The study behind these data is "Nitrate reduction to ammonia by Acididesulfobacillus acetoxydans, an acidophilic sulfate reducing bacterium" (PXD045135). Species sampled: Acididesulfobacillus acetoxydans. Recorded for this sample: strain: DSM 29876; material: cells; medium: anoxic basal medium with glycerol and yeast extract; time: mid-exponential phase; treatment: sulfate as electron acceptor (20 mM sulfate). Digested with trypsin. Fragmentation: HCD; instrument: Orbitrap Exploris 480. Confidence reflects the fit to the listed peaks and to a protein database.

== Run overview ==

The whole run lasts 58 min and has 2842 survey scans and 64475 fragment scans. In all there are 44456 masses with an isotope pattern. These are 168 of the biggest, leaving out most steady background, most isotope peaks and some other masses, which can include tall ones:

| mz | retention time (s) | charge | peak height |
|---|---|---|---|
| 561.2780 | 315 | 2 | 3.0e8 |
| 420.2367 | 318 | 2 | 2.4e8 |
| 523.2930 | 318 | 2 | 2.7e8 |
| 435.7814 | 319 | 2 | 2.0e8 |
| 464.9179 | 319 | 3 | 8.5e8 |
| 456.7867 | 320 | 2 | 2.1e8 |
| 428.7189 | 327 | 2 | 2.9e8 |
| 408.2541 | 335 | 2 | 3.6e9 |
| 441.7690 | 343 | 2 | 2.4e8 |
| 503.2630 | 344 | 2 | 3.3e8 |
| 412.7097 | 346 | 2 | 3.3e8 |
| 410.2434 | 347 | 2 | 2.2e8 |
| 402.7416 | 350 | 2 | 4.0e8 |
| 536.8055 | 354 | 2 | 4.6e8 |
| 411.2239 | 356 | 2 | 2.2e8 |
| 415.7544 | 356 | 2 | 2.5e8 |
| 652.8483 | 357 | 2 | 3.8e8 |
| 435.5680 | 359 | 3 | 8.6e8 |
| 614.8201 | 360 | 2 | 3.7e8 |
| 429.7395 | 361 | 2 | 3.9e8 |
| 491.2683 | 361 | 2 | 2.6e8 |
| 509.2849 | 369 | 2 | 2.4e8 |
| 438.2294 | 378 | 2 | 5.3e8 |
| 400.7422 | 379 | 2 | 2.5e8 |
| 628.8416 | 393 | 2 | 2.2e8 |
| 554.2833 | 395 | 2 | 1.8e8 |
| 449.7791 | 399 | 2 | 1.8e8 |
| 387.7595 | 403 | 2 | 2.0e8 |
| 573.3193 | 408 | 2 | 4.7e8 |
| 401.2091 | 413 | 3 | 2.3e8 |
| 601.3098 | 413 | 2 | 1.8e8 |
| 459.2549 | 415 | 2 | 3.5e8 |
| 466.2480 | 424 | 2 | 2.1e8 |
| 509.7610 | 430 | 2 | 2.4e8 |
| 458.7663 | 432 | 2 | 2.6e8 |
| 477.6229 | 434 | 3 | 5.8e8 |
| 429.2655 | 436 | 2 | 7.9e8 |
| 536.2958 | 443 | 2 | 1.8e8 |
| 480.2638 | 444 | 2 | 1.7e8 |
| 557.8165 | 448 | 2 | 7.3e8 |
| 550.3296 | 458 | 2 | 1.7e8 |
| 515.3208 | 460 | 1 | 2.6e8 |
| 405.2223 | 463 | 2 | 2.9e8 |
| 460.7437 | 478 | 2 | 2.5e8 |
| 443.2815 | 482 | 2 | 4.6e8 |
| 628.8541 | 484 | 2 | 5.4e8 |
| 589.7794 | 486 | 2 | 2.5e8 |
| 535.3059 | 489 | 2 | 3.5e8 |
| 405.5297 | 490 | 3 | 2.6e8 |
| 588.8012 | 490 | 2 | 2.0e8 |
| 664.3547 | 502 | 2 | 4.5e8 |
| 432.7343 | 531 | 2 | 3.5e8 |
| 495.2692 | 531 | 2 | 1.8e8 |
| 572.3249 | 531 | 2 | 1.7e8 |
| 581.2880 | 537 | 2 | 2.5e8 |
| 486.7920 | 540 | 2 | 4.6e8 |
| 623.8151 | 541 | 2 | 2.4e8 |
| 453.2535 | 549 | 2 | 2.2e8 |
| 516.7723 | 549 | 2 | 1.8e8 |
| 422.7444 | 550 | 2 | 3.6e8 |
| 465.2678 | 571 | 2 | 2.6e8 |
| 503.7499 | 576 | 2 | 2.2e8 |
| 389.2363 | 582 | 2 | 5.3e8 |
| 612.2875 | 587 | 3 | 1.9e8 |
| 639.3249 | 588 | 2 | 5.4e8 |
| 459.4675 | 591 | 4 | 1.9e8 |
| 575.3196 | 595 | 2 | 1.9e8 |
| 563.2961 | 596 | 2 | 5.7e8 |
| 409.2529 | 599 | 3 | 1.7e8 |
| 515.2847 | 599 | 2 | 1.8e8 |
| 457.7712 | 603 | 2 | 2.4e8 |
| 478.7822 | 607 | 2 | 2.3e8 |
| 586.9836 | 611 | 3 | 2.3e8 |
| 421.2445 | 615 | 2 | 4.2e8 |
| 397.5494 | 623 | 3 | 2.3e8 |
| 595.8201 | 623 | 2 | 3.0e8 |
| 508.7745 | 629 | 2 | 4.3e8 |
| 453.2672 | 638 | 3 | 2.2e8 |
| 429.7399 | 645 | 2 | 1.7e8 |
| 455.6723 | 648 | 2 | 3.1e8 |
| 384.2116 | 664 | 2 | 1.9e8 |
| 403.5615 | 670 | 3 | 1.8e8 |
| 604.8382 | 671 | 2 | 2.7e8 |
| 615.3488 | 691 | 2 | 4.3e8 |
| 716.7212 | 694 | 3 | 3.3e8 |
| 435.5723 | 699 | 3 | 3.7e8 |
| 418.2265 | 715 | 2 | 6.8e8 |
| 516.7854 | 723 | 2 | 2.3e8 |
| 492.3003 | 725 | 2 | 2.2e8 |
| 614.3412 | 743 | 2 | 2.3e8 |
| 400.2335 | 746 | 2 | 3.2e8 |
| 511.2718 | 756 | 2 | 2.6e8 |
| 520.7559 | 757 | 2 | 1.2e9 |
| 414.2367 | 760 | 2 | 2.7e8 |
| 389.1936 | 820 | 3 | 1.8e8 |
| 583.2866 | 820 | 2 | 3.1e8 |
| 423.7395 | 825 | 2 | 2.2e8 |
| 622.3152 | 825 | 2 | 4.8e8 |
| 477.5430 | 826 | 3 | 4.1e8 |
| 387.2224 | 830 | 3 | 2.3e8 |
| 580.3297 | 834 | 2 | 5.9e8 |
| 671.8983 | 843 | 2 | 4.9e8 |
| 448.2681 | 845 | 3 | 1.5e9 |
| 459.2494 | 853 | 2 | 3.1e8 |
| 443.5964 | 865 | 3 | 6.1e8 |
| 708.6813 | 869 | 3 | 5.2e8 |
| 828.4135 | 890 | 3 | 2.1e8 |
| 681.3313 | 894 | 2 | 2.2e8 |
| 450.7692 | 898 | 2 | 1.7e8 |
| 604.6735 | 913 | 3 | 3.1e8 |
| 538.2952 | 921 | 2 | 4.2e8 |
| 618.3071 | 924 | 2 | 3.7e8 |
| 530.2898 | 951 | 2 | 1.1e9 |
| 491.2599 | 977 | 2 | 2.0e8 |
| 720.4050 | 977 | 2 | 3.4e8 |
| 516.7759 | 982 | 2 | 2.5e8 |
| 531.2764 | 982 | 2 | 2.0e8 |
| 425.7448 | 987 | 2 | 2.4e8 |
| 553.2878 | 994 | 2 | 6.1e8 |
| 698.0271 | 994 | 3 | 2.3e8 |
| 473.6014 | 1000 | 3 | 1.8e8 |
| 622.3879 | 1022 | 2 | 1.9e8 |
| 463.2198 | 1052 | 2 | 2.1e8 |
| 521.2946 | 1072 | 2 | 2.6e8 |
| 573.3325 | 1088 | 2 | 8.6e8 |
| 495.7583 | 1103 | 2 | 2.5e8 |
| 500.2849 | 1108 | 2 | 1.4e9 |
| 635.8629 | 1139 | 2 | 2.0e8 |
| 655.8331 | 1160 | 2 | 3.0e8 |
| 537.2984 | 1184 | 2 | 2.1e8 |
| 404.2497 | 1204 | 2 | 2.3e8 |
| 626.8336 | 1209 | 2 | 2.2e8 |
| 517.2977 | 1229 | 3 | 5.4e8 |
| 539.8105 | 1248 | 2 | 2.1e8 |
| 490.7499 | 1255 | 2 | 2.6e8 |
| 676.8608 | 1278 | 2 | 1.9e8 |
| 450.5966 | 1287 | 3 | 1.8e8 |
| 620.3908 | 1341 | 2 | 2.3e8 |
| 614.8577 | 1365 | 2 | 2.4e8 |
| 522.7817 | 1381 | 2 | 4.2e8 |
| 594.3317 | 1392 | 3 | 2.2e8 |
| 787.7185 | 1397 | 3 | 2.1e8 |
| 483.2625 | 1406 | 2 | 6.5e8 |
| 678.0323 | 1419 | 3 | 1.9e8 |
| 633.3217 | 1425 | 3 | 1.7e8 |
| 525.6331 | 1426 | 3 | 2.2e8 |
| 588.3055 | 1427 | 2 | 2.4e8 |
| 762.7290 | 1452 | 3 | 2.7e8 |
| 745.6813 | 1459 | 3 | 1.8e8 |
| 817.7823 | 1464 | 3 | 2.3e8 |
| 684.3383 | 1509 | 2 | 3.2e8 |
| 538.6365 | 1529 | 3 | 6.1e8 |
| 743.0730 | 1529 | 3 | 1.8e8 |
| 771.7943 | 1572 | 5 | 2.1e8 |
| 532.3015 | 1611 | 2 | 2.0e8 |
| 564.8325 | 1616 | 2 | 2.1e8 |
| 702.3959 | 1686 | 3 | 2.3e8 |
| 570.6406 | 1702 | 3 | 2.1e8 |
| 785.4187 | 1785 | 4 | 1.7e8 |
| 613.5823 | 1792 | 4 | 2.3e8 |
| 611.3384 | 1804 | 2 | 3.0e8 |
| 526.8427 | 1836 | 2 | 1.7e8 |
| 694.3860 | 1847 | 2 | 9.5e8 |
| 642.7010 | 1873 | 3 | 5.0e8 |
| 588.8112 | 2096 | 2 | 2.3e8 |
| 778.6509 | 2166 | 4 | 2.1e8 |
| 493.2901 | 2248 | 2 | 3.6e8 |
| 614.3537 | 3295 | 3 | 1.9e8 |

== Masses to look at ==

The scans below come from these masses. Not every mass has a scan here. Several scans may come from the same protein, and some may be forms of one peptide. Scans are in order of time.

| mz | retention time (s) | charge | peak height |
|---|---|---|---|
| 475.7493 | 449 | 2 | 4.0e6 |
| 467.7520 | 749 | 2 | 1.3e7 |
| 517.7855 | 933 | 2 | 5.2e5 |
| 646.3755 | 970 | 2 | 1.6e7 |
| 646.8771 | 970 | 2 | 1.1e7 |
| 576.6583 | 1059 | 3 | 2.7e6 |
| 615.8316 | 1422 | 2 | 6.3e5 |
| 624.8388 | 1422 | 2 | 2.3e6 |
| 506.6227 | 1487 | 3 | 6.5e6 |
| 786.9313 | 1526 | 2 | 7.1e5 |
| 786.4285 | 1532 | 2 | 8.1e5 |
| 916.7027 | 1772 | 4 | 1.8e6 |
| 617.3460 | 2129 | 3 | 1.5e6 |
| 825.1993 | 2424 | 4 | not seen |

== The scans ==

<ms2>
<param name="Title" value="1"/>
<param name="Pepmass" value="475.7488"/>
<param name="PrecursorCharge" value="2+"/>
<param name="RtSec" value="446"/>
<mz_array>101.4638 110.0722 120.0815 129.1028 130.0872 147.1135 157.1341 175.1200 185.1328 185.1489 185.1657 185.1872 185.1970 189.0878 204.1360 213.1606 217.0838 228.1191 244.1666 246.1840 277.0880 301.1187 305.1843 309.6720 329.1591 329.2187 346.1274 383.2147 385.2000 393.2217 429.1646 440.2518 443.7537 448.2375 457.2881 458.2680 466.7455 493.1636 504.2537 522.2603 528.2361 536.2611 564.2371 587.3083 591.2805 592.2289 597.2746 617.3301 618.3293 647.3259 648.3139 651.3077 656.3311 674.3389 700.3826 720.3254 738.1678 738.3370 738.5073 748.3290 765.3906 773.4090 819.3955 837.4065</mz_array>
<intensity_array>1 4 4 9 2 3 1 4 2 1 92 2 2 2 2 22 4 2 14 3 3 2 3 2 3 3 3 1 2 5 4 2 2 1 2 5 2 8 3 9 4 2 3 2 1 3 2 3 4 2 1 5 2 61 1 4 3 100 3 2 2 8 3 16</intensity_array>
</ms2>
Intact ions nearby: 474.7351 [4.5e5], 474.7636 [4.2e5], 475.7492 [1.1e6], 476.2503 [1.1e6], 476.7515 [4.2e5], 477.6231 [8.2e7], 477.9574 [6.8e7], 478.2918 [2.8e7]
Interpreted peaks:
147.1135 y1
246.1840 y2
393.2217 y3
522.2603 y4
651.3077 y5
738.3370 y6
837.4065 y7
213.1606 b2
129.1028 y1-H2O
130.0872 y1-NH3
329.2187 y3-CH4SO
504.2537 y4-H2O
587.3083 y5-CH4SO
674.3389 y6-CH4SO
720.3254 y6-H2O
773.4090 y7-CH4SO
819.3955 y7-H2O
185.1657 a2
466.7455 precursor-H2O++
189.0878 internal-SE-CO
217.0838 internal-SE
277.0880 internal-EM[Oxidation]
346.1274 internal-SEE
493.1636 internal-SEEM[Oxidation]
Candidate: LVSEEM[Oxidation]VK [99%]
Protein: Alanine dehydrogenase (DEACI_2540, A0A8S0WGR0)

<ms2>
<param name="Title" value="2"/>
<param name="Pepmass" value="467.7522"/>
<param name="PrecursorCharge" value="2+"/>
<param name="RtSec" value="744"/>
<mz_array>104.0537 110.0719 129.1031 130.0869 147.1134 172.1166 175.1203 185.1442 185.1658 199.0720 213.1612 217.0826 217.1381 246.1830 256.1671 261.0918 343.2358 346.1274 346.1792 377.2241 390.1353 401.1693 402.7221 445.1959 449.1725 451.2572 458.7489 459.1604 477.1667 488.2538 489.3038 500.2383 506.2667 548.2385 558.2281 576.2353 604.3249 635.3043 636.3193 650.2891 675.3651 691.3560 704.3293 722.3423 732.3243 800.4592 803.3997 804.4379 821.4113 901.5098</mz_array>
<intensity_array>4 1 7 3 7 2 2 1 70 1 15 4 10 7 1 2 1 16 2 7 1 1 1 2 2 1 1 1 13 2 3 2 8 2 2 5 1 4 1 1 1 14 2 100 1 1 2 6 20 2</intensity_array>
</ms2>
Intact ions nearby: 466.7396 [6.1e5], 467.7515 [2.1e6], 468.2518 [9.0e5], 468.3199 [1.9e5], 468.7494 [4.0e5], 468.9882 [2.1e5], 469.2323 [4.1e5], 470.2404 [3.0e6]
Against scan 1, this peptide measures about 15.99 Da lighter. Recurring here: that scan's b2, y1 and y2. Moved by the same mass: scan 1's y3 to 377.2241, y4 to 506.2667, y5 to 635.3043, y6 to 722.3423, y7 to 821.4113.
Interpreted peaks:
147.1134 y1
246.1830 y2
377.2241 y3
506.2667 y4
635.3043 y5
722.3423 y6
821.4113 y7
213.1612 b2
129.1031 y1-H2O
130.0869 y1-NH3
488.2538 y4-H2O
704.3293 y6-H2O
803.3997 y7-H2O
185.1658 a2
458.7489 precursor-H2O++
199.0720 internal-SE-H2O
217.0826 internal-SE
261.0918 internal-EM
346.1274 internal-SEE
390.1353 internal-EEM
445.1959 internal-VSEE
477.1667 internal-SEEM
104.0537 Imm-M
Candidate: LVSEEMVK [99%]
Protein: Alanine dehydrogenase (DEACI_2540, A0A8S0WGR0)

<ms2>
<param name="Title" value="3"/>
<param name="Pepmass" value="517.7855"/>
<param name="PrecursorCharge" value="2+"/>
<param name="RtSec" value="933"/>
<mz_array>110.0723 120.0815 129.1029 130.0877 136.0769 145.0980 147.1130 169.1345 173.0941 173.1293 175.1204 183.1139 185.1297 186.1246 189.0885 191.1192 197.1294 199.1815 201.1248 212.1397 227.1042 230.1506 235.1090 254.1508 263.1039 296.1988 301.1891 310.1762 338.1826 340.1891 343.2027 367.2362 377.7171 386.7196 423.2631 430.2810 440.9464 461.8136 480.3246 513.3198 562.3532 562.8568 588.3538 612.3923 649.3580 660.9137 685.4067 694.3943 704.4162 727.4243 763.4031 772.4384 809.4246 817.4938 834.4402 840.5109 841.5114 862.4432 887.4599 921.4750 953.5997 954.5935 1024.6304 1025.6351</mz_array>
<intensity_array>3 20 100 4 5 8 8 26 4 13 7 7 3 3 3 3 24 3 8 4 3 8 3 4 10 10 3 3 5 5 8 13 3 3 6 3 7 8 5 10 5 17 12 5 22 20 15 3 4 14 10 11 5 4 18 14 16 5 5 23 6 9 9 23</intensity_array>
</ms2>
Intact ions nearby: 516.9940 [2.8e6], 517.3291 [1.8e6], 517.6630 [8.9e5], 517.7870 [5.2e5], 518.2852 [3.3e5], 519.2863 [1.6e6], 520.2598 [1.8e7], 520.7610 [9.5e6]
Interpreted peaks:
147.1130 y1
310.1762 y2
423.2631 y3
649.3580 y5
763.4031 y6
834.4402 y7
921.4750 y8
201.1248 b2
129.1029 y1-H2O
130.0877 y1-NH3
183.1139 b2-H2O
254.1508 b3-H2O
173.1293 a2
136.0769 Imm-Y
Candidate: LSANPELYK [99%]
Protein: DUF4264 domain-containing protein (DEACI_1937, A0A8S0VWV7)
Probably co-isolated: FDSPASAAIR, charge 2, m/z 517.77; its peaks: y1 175.1204, b2 263.1039, y4 430.2810, y6 588.3538, y7 685.4067, y8 772.4384, y9 887.4599

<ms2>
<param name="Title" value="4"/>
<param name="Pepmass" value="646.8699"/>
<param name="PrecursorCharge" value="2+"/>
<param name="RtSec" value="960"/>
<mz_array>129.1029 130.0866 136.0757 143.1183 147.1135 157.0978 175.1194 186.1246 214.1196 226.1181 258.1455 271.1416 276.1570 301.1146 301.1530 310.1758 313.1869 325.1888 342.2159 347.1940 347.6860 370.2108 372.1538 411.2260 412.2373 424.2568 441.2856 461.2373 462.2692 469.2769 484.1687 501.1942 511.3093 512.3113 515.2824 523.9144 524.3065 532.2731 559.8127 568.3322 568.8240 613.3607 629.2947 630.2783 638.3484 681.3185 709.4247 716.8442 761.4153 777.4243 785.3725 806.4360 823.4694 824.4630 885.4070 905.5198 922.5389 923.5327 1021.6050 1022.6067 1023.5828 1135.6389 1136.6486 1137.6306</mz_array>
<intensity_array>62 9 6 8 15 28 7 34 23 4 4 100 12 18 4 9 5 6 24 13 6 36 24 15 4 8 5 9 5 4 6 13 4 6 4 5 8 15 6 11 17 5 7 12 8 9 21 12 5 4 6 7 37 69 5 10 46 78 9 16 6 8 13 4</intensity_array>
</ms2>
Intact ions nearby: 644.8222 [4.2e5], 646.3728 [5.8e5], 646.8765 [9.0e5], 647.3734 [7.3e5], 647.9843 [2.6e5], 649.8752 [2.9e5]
Interpreted peaks:
147.1135 y1
310.1758 y2
411.2260 y3
524.3065 y4
709.4247 y6
824.4630 y7
923.5327 y8
462.2692 y8++
1022.6067 y9
1136.6486 y10
568.8240 y10++
157.0978 b2
271.1416 b3
370.2108 b4
469.2769 b5
130.0866 y1-NH3
806.4360 y7-H2O
905.5198 y8-H2O
559.8127 y10-H2O++
129.1029 a2
342.2159 a4
441.2856 a5
638.3484 precursor-NH3++
186.1246 internal-GK
214.1196 internal-VN
301.1530 internal-N[Deamidated]GK
313.1869 internal-VNV
136.0757 Imm-Y
Candidate: GVNVVN[Deamidated]GKLTYK [80%]; GVNVVNGKLTYK picked at isotope +1 [15%]
The extra dalton could be deamidation or an isotope peak.
Protein: Alanine dehydrogenase (DEACI_2540, A0A8S0WGR0)

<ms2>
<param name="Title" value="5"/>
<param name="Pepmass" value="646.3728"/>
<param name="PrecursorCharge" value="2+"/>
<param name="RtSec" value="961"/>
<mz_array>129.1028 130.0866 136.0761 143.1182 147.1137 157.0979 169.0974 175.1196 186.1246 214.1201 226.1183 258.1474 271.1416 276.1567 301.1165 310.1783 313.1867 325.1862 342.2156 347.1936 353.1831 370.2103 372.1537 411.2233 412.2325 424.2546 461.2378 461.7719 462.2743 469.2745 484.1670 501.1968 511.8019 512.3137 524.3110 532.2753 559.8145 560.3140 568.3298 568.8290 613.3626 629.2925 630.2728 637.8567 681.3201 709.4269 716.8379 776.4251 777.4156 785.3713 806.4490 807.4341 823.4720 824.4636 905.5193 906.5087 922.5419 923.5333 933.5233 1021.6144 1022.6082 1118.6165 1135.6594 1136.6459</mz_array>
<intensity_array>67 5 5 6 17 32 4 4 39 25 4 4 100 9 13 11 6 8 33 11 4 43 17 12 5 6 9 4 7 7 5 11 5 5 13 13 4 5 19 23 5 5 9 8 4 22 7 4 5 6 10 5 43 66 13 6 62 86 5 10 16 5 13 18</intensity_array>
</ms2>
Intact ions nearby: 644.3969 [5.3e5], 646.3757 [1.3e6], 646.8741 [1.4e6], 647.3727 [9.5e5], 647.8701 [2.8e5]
Interpreted peaks:
147.1137 y1
310.1783 y2
411.2233 y3
524.3110 y4
709.4269 y6
823.4720 y7
922.5419 y8
461.7719 y8++
1021.6144 y9
1135.6594 y10
568.3298 y10++
157.0979 b2
271.1416 b3
370.2103 b4
469.2745 b5
130.0866 y1-NH3
806.4490 y7-NH3
905.5193 y8-NH3
1118.6165 y10-NH3
559.8145 y10-NH3++
353.1831 b4-NH3
129.1028 a2
342.2156 a4
637.8567 precursor-NH3++
186.1246 internal-GK
214.1201 internal-VN
313.1867 internal-VNV
136.0761 Imm-Y
560.3140 y10-NH3++ iso1
568.8290 y10++ iso1
Candidate: GVNVVNGKLTYK [99%]
Protein: Alanine dehydrogenase (DEACI_2540, A0A8S0WGR0)

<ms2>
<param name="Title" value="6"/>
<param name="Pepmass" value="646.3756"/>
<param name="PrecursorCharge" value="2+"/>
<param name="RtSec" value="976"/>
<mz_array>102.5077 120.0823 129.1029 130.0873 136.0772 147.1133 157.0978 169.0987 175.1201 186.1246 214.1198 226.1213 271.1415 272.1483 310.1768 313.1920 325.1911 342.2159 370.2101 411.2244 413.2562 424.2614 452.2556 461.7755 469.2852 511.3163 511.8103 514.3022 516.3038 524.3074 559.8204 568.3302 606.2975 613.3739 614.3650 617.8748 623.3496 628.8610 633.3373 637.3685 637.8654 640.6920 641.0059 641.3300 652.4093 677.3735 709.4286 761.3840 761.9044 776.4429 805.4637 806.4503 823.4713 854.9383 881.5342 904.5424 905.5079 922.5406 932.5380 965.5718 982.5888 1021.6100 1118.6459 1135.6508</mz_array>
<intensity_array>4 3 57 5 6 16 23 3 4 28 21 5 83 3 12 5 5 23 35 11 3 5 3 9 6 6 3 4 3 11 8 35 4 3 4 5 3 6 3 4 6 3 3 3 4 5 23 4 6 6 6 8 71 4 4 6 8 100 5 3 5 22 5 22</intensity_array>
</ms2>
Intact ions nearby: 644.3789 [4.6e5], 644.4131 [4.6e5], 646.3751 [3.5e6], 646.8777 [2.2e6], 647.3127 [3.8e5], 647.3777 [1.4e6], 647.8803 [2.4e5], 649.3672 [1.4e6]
Same precursor as scan 5 and at about the same time. The peaks in common include scan 5's y4, y6, y7, y8, y8++, y9, y10 and y10++.
Interpreted peaks:
147.1133 y1
310.1768 y2
411.2244 y3
524.3074 y4
652.4093 y5
709.4286 y6
823.4713 y7
922.5406 y8
461.7755 y8++
1021.6100 y9
1135.6508 y10
568.3302 y10++
157.0978 b2
271.1415 b3
370.2101 b4
469.2852 b5
881.5342 b9
130.0873 y1-NH3
805.4637 y7-H2O
806.4503 y7-NH3
905.5079 y8-NH3
559.8204 y10-NH3++
452.2556 b5-NH3
129.1029 a2
342.2159 a4
637.3685 precursor-H2O++
637.8654 precursor-NH3++
186.1246 internal-GK
214.1198 internal-VN
413.2562 internal-NGKL
136.0772 Imm-Y
Candidate: GVNVVNGKLTYK [99%]
Protein: Alanine dehydrogenase (DEACI_2540, A0A8S0WGR0)

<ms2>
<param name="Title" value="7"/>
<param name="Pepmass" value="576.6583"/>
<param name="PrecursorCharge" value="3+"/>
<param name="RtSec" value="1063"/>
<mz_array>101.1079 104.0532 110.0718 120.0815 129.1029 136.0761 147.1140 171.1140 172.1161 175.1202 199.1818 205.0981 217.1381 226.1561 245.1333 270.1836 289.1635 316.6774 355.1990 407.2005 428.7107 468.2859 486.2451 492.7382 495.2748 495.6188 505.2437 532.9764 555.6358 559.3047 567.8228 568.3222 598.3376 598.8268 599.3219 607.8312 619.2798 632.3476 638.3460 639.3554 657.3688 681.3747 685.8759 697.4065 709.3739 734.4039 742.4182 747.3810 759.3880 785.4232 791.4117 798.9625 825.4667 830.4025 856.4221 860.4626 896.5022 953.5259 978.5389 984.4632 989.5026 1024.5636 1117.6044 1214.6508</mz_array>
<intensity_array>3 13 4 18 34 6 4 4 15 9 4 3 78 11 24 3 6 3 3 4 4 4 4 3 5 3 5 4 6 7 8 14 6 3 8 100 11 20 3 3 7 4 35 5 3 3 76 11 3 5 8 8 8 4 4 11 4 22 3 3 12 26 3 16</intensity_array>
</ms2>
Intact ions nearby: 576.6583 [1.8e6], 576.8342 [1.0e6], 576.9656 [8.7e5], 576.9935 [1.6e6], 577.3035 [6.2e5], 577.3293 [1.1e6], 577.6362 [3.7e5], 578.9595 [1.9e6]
Interpreted peaks:
175.1202 y1
289.1635 y2
505.2437 y4
619.2798 y5
747.3810 y6
860.4626 y7
989.5026 y8
1117.6044 y9
559.3047 y9++
1214.6508 y10
607.8312 y10++
657.3688 y11++
685.8759 y12++
742.4182 y13++
798.9625 y14++
532.9764 y14+++
245.1333 b2
598.8268 y10-H2O++
599.3219 y10-NH3++
217.1381 a2
171.1140 internal-IG
226.1561 internal-PK
270.1836 internal-IGV
355.1990 internal-PKE
468.2859 internal-PKEI
101.1079 Imm-K
104.0532 Imm-M
Candidate: MIIGVPKEIKNSENR [99%]
Protein: Alanine dehydrogenase (DEACI_2540, A0A8S0WGR0)
Probably co-isolated: KAGAQVLFYR, charge 2, m/z 576.83; its peaks: y4 598.3376, y5 697.4065, y6 825.4667, y7 896.5022, y8 953.5259, y9 1024.5636

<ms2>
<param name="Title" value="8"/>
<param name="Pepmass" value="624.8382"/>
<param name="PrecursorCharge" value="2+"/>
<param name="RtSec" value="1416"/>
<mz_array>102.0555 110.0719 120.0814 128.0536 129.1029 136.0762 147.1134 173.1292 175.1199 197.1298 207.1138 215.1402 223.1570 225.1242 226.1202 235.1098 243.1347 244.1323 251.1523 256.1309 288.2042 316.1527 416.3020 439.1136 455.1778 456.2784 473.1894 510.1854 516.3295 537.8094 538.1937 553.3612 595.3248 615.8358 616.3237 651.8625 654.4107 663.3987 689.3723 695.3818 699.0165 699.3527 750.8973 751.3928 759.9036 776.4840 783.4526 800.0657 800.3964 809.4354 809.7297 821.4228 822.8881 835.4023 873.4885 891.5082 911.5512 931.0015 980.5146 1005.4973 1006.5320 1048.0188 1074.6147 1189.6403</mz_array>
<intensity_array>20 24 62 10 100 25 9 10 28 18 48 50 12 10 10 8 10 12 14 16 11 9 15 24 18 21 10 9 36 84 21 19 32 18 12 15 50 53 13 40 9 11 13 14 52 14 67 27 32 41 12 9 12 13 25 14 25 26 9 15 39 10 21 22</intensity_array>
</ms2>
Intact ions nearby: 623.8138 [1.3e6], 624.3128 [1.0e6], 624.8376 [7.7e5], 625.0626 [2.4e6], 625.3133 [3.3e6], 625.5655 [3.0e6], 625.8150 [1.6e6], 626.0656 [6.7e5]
Interpreted peaks:
147.1134 y1
516.3295 y5
663.3987 y6
776.4840 y7
891.5082 y8
1006.5320 y9
243.1347 b2
473.1894 b4
129.1029 y1-H2O
873.4885 y8-H2O
225.1242 b2-H2O
455.1778 b4-H2O
102.0555 a1
215.1402 a2
615.8358 precursor-H2O++
616.3237 precursor-NH3++
120.0814 Imm-F
Candidate: EIDDLFGGRVK [99%]
Protein: Alanine dehydrogenase (DEACI_2540, A0A8S0WGR0)

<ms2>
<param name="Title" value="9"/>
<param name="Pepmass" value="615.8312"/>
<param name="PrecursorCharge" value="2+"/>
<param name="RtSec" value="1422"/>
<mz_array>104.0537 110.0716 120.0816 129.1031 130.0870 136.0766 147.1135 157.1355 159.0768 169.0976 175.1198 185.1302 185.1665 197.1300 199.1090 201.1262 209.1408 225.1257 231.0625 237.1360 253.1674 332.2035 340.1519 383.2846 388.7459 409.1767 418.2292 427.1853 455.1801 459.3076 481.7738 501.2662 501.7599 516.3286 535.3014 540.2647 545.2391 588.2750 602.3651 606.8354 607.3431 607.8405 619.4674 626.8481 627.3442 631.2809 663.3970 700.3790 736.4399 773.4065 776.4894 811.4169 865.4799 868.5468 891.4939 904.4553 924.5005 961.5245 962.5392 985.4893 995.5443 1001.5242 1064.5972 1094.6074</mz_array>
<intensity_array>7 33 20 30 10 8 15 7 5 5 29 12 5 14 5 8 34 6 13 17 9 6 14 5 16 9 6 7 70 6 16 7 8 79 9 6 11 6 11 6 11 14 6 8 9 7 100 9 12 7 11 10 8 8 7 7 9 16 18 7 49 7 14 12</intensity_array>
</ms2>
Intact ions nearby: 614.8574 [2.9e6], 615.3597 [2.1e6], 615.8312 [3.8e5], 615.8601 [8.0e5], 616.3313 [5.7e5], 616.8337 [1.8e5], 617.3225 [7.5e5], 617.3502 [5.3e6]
Against scan 8, this peptide measures about 18.01 Da lighter. The peaks in common include that scan's y1, y5, y6 and y7. Moved by the same mass: scan 8's b2 to 225.1257, b4 to 455.1801.
Interpreted peaks:
147.1135 y1
459.3076 y4
516.3286 y5
663.3970 y6
332.2035 y6++
776.4894 y7
388.7459 y7++
225.1257 b2
340.1519 b3
455.1801 b4
985.4893 b9
129.1031 y1-H2O
130.0870 y1-NH3
197.1300 a2
427.1853 a4
606.8354 precursor-H2O++
120.0816 Imm-F
Candidate: [Glu->pyro-Glu]-EIDDLFGGRVK [75%]
Protein: Alanine dehydrogenase (DEACI_2540, A0A8S0WGR0), if the peptide is right

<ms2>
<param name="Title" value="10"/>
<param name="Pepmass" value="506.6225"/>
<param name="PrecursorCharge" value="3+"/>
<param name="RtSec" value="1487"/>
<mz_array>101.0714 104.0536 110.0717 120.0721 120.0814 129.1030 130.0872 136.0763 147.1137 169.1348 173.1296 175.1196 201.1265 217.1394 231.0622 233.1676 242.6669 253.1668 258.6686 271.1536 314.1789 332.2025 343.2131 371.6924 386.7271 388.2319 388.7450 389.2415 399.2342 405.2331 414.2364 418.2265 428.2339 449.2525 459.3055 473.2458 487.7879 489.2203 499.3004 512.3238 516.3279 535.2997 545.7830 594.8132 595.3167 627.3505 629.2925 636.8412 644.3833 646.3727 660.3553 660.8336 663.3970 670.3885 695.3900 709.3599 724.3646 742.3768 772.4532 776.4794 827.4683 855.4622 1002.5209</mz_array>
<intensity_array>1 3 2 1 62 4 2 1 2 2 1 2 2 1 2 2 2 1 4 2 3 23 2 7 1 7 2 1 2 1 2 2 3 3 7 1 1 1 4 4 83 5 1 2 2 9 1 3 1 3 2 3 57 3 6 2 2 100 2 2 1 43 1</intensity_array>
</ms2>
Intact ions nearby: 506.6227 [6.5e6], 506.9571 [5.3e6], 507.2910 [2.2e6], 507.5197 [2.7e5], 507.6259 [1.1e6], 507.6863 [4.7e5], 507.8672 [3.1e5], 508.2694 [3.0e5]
Against scan 8, the neutral mass is about 269.18 Da heavier. The peaks in common include scan 8's y1, y5, y6 and y7. Shifted by that mass: that scan's b2 to 512.3238 (b4 here), b4 to 742.3768 (b6 here).
Interpreted peaks:
147.1137 y1
459.3055 y4
516.3279 y5
258.6686 y5++
663.3970 y6
332.2025 y6++
776.4794 y7
388.7450 y7++
399.2342 b3
512.3238 b4
627.3505 b5
314.1789 b5++
742.3768 b6
371.6924 b6++
855.4622 b7
428.2339 b7++
636.8412 b11++
129.1030 y1-H2O
130.0872 y1-NH3
499.3004 y5-NH3
646.3727 y6-NH3
253.1668 b2-NH3
724.3646 b6-H2O
827.4683 a7
231.0622 internal-DD
271.1536 internal-GGR
120.0814 Imm-F
Candidate: LREIDDLFGGRVK [99%]
Protein: Alanine dehydrogenase (DEACI_2540, A0A8S0WGR0)

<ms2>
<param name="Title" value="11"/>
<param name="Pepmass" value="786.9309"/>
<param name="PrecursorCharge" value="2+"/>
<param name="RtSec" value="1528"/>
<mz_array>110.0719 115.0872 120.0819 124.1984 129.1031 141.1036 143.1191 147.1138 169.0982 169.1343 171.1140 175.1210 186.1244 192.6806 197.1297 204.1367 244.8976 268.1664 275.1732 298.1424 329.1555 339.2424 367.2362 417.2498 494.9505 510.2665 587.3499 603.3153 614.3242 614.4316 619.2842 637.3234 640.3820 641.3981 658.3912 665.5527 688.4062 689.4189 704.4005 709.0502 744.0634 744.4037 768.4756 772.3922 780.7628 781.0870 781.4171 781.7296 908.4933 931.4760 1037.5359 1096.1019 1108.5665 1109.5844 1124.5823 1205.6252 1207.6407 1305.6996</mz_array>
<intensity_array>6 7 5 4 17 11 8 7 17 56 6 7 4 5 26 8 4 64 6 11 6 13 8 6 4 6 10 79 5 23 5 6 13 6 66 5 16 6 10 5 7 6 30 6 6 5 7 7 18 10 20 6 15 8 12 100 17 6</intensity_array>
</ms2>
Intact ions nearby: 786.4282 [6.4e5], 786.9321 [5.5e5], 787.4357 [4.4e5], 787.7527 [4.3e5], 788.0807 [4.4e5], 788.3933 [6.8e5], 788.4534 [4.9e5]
Interpreted peaks:
147.1138 y1
204.1367 y2
275.1732 y3
417.2498 y5
587.3499 y7
688.4062 y8
908.4933 y10
1037.5359 y11
1108.5665 y12
1205.6252 y13
603.3153 y13++
171.1140 b2
268.1664 b3
367.2362 b4
129.1031 y1-H2O
186.1244 y2-H2O
510.2665 y11-H2O++
143.1191 a2
339.2424 a4
141.1036 internal-PA-CO
169.0982 internal-PA
169.1343 internal-PV-CO
197.1297 internal-PV
298.1424 internal-PAE
Candidate: GLPVPAEGYTGIAAAGK picked at isotope +1 [99%]
Protein: Flagellar hook-length control protein signature (DEACI_0247, A0A8S0Y4H3)

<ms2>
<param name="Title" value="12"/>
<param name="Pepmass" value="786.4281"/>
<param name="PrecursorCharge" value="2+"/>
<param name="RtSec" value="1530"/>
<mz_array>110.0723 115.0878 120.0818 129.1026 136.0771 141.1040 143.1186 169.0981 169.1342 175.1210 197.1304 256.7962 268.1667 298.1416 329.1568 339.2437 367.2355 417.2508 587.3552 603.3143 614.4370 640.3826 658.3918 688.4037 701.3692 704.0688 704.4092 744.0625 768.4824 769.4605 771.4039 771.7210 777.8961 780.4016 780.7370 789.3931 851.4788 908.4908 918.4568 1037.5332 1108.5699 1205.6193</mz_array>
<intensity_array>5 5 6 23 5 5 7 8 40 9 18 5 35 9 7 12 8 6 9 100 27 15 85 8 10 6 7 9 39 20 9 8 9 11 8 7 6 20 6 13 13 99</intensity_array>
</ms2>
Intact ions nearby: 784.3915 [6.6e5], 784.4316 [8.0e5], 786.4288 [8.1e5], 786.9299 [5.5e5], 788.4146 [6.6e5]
Interpreted peaks:
417.2508 y5
587.3552 y7
688.4037 y8
851.4788 y9
908.4908 y10
1037.5332 y11
1108.5699 y12
1205.6193 y13
603.3143 y13++
701.3692 y15++
268.1667 b3
367.2355 b4
129.1026 y1-H2O
143.1186 a2
339.2437 a4
141.1040 internal-PA-CO
169.0981 internal-PA
169.1342 internal-PV-CO
197.1304 internal-PV
298.1416 internal-PAE
136.0771 Imm-Y
Candidate: GLPVPAEGYTGIAAAGK [99%]
Protein: Flagellar hook-length control protein signature (DEACI_0247, A0A8S0Y4H3)

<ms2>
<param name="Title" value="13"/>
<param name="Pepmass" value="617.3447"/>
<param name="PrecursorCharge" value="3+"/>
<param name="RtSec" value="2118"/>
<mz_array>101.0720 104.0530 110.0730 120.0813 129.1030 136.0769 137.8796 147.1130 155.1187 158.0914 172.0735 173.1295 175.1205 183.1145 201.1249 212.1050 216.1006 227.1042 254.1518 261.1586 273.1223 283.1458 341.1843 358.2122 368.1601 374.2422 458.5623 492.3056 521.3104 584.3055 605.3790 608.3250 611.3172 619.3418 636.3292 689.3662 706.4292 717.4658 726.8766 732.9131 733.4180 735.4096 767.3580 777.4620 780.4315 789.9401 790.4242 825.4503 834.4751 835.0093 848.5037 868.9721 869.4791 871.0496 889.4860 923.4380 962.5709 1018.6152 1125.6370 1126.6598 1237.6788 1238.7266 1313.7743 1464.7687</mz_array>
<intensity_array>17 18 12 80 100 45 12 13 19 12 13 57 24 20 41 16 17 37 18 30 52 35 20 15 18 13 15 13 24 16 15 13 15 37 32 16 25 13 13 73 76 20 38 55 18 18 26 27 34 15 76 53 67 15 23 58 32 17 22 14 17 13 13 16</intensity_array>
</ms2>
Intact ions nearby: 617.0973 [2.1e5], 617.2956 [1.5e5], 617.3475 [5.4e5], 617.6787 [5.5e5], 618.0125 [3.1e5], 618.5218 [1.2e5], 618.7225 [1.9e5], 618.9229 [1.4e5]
Relative to scan 3, this peptide measures about 815.46 Da heavier. The peaks in common include scan 3's b2 and y1. Shifted by that mass: scan 3's y2 to 1125.6370 (y9 here), y3 to 1238.7266 (y10 here).
Interpreted peaks:
147.1130 y1
261.1586 y2
374.2422 y3
521.3104 y4
636.3292 y5
735.4096 y6
834.4751 y7
962.5709 y8
1125.6370 y9
1238.7266 y10
732.9131 y12++
789.9401 y13++
825.4503 y14++
868.9721 y15++
201.1249 b2
129.1030 y1-H2O
183.1145 b2-H2O
254.1518 b3-H2O
173.1295 a2
120.0813 Imm-F
136.0769 Imm-Y
733.4180 y12++ iso1
869.4791 y15++ iso1
Candidate: LSANPELYKVVDFLNK [99%]
Protein: DUF4264 domain-containing protein (DEACI_1937, A0A8S0VWV7)
Probably co-isolated: TNGLAATLAFVR, charge 2, m/z 617.35; its peaks: y1 175.1205, b2 216.1006, b3 273.1223, y5 605.3790, y6 706.4292, y7 777.4620, y8 848.5037, y10 1018.6152

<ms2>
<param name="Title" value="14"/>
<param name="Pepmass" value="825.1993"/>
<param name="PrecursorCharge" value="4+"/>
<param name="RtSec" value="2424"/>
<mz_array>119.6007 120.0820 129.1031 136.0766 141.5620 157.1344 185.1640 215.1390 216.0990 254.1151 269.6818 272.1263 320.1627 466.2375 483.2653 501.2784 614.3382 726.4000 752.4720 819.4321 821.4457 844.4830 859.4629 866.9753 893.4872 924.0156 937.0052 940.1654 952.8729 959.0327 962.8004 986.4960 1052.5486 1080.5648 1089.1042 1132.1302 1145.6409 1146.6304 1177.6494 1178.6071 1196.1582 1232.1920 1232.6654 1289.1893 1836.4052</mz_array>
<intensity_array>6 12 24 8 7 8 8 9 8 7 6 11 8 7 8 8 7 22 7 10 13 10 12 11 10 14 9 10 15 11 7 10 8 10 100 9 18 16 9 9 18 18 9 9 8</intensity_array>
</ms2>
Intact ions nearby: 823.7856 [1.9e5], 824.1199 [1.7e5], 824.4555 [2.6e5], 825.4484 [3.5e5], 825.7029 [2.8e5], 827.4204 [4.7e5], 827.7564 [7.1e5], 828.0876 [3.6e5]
Interpreted peaks:
844.4830 y7
1177.6494 y10
866.9753 y15++
959.0327 y17++
1089.1042 y19++
726.4000 y19+++
1145.6409 y20++
1196.1582 y21++
821.4457 y22+++
859.4629 y23+++
272.1263 b3-H2O
1052.5486 b20-NH3++
1080.5648 b21-H2O++
215.1390 internal-LT
216.0990 internal-TN
320.1627 internal-TFA
120.0820 Imm-F
136.0766 Imm-Y
Candidate: TSTFALTNATLPYALELANKGYLKAVQENR [90%]
Protein: Alanine dehydrogenase (DEACI_2540, A0A8S0WGR0)

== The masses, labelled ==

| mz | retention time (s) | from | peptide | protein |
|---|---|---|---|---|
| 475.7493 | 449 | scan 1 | LVSEEM[Oxidation]VK | Alanine dehydrogenase (A0A8S0WGR0) |
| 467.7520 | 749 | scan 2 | LVSEEMVK | Alanine dehydrogenase (A0A8S0WGR0) |
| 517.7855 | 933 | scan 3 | LSANPELYK | DUF4264 domain-containing protein (A0A8S0VWV7) |
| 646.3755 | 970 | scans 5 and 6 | GVNVVNGKLTYK | Alanine dehydrogenase (A0A8S0WGR0) |
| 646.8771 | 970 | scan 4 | GVNVVN[Deamidated]GKLTYK (uncertain) | Alanine dehydrogenase (A0A8S0WGR0) |
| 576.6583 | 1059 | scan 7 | MIIGVPKEIKNSENR | Alanine dehydrogenase (A0A8S0WGR0) |
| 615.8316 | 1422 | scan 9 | [Glu->pyro-Glu]-EIDDLFGGRVK (uncertain) | Alanine dehydrogenase (A0A8S0WGR0), if the peptide is right |
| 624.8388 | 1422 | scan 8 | EIDDLFGGRVK | Alanine dehydrogenase (A0A8S0WGR0) |
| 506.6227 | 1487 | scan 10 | LREIDDLFGGRVK | Alanine dehydrogenase (A0A8S0WGR0) |
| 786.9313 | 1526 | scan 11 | GLPVPAEGYTGIAAAGK picked at isotope +1 | Flagellar hook-length control protein signature (A0A8S0Y4H3) |
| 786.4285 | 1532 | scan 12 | GLPVPAEGYTGIAAAGK | Flagellar hook-length control protein signature (A0A8S0Y4H3) |
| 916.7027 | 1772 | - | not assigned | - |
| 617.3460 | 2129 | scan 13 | LSANPELYKVVDFLNK | DUF4264 domain-containing protein (A0A8S0VWV7) |
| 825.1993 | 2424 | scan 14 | TSTFALTNATLPYALELANKGYLKAVQENR | Alanine dehydrogenase (A0A8S0WGR0) |

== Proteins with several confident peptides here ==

- Scans 1, 2, 4, 5, 6, 7, 8, 10 and 14: 6 peptides of Alanine dehydrogenase (DEACI_2540, A0A8S0WGR0). These scans cover residues 1-15, 203-215, 248-255, 308-337 and 342-353 of its 371 residues. Scan 9 may belong here too.
- Scans 3 and 13: 2 peptides of DUF4264 domain-containing protein (DEACI_1937, A0A8S0VWV7). These scans cover residues 25-40 of its 66 residues.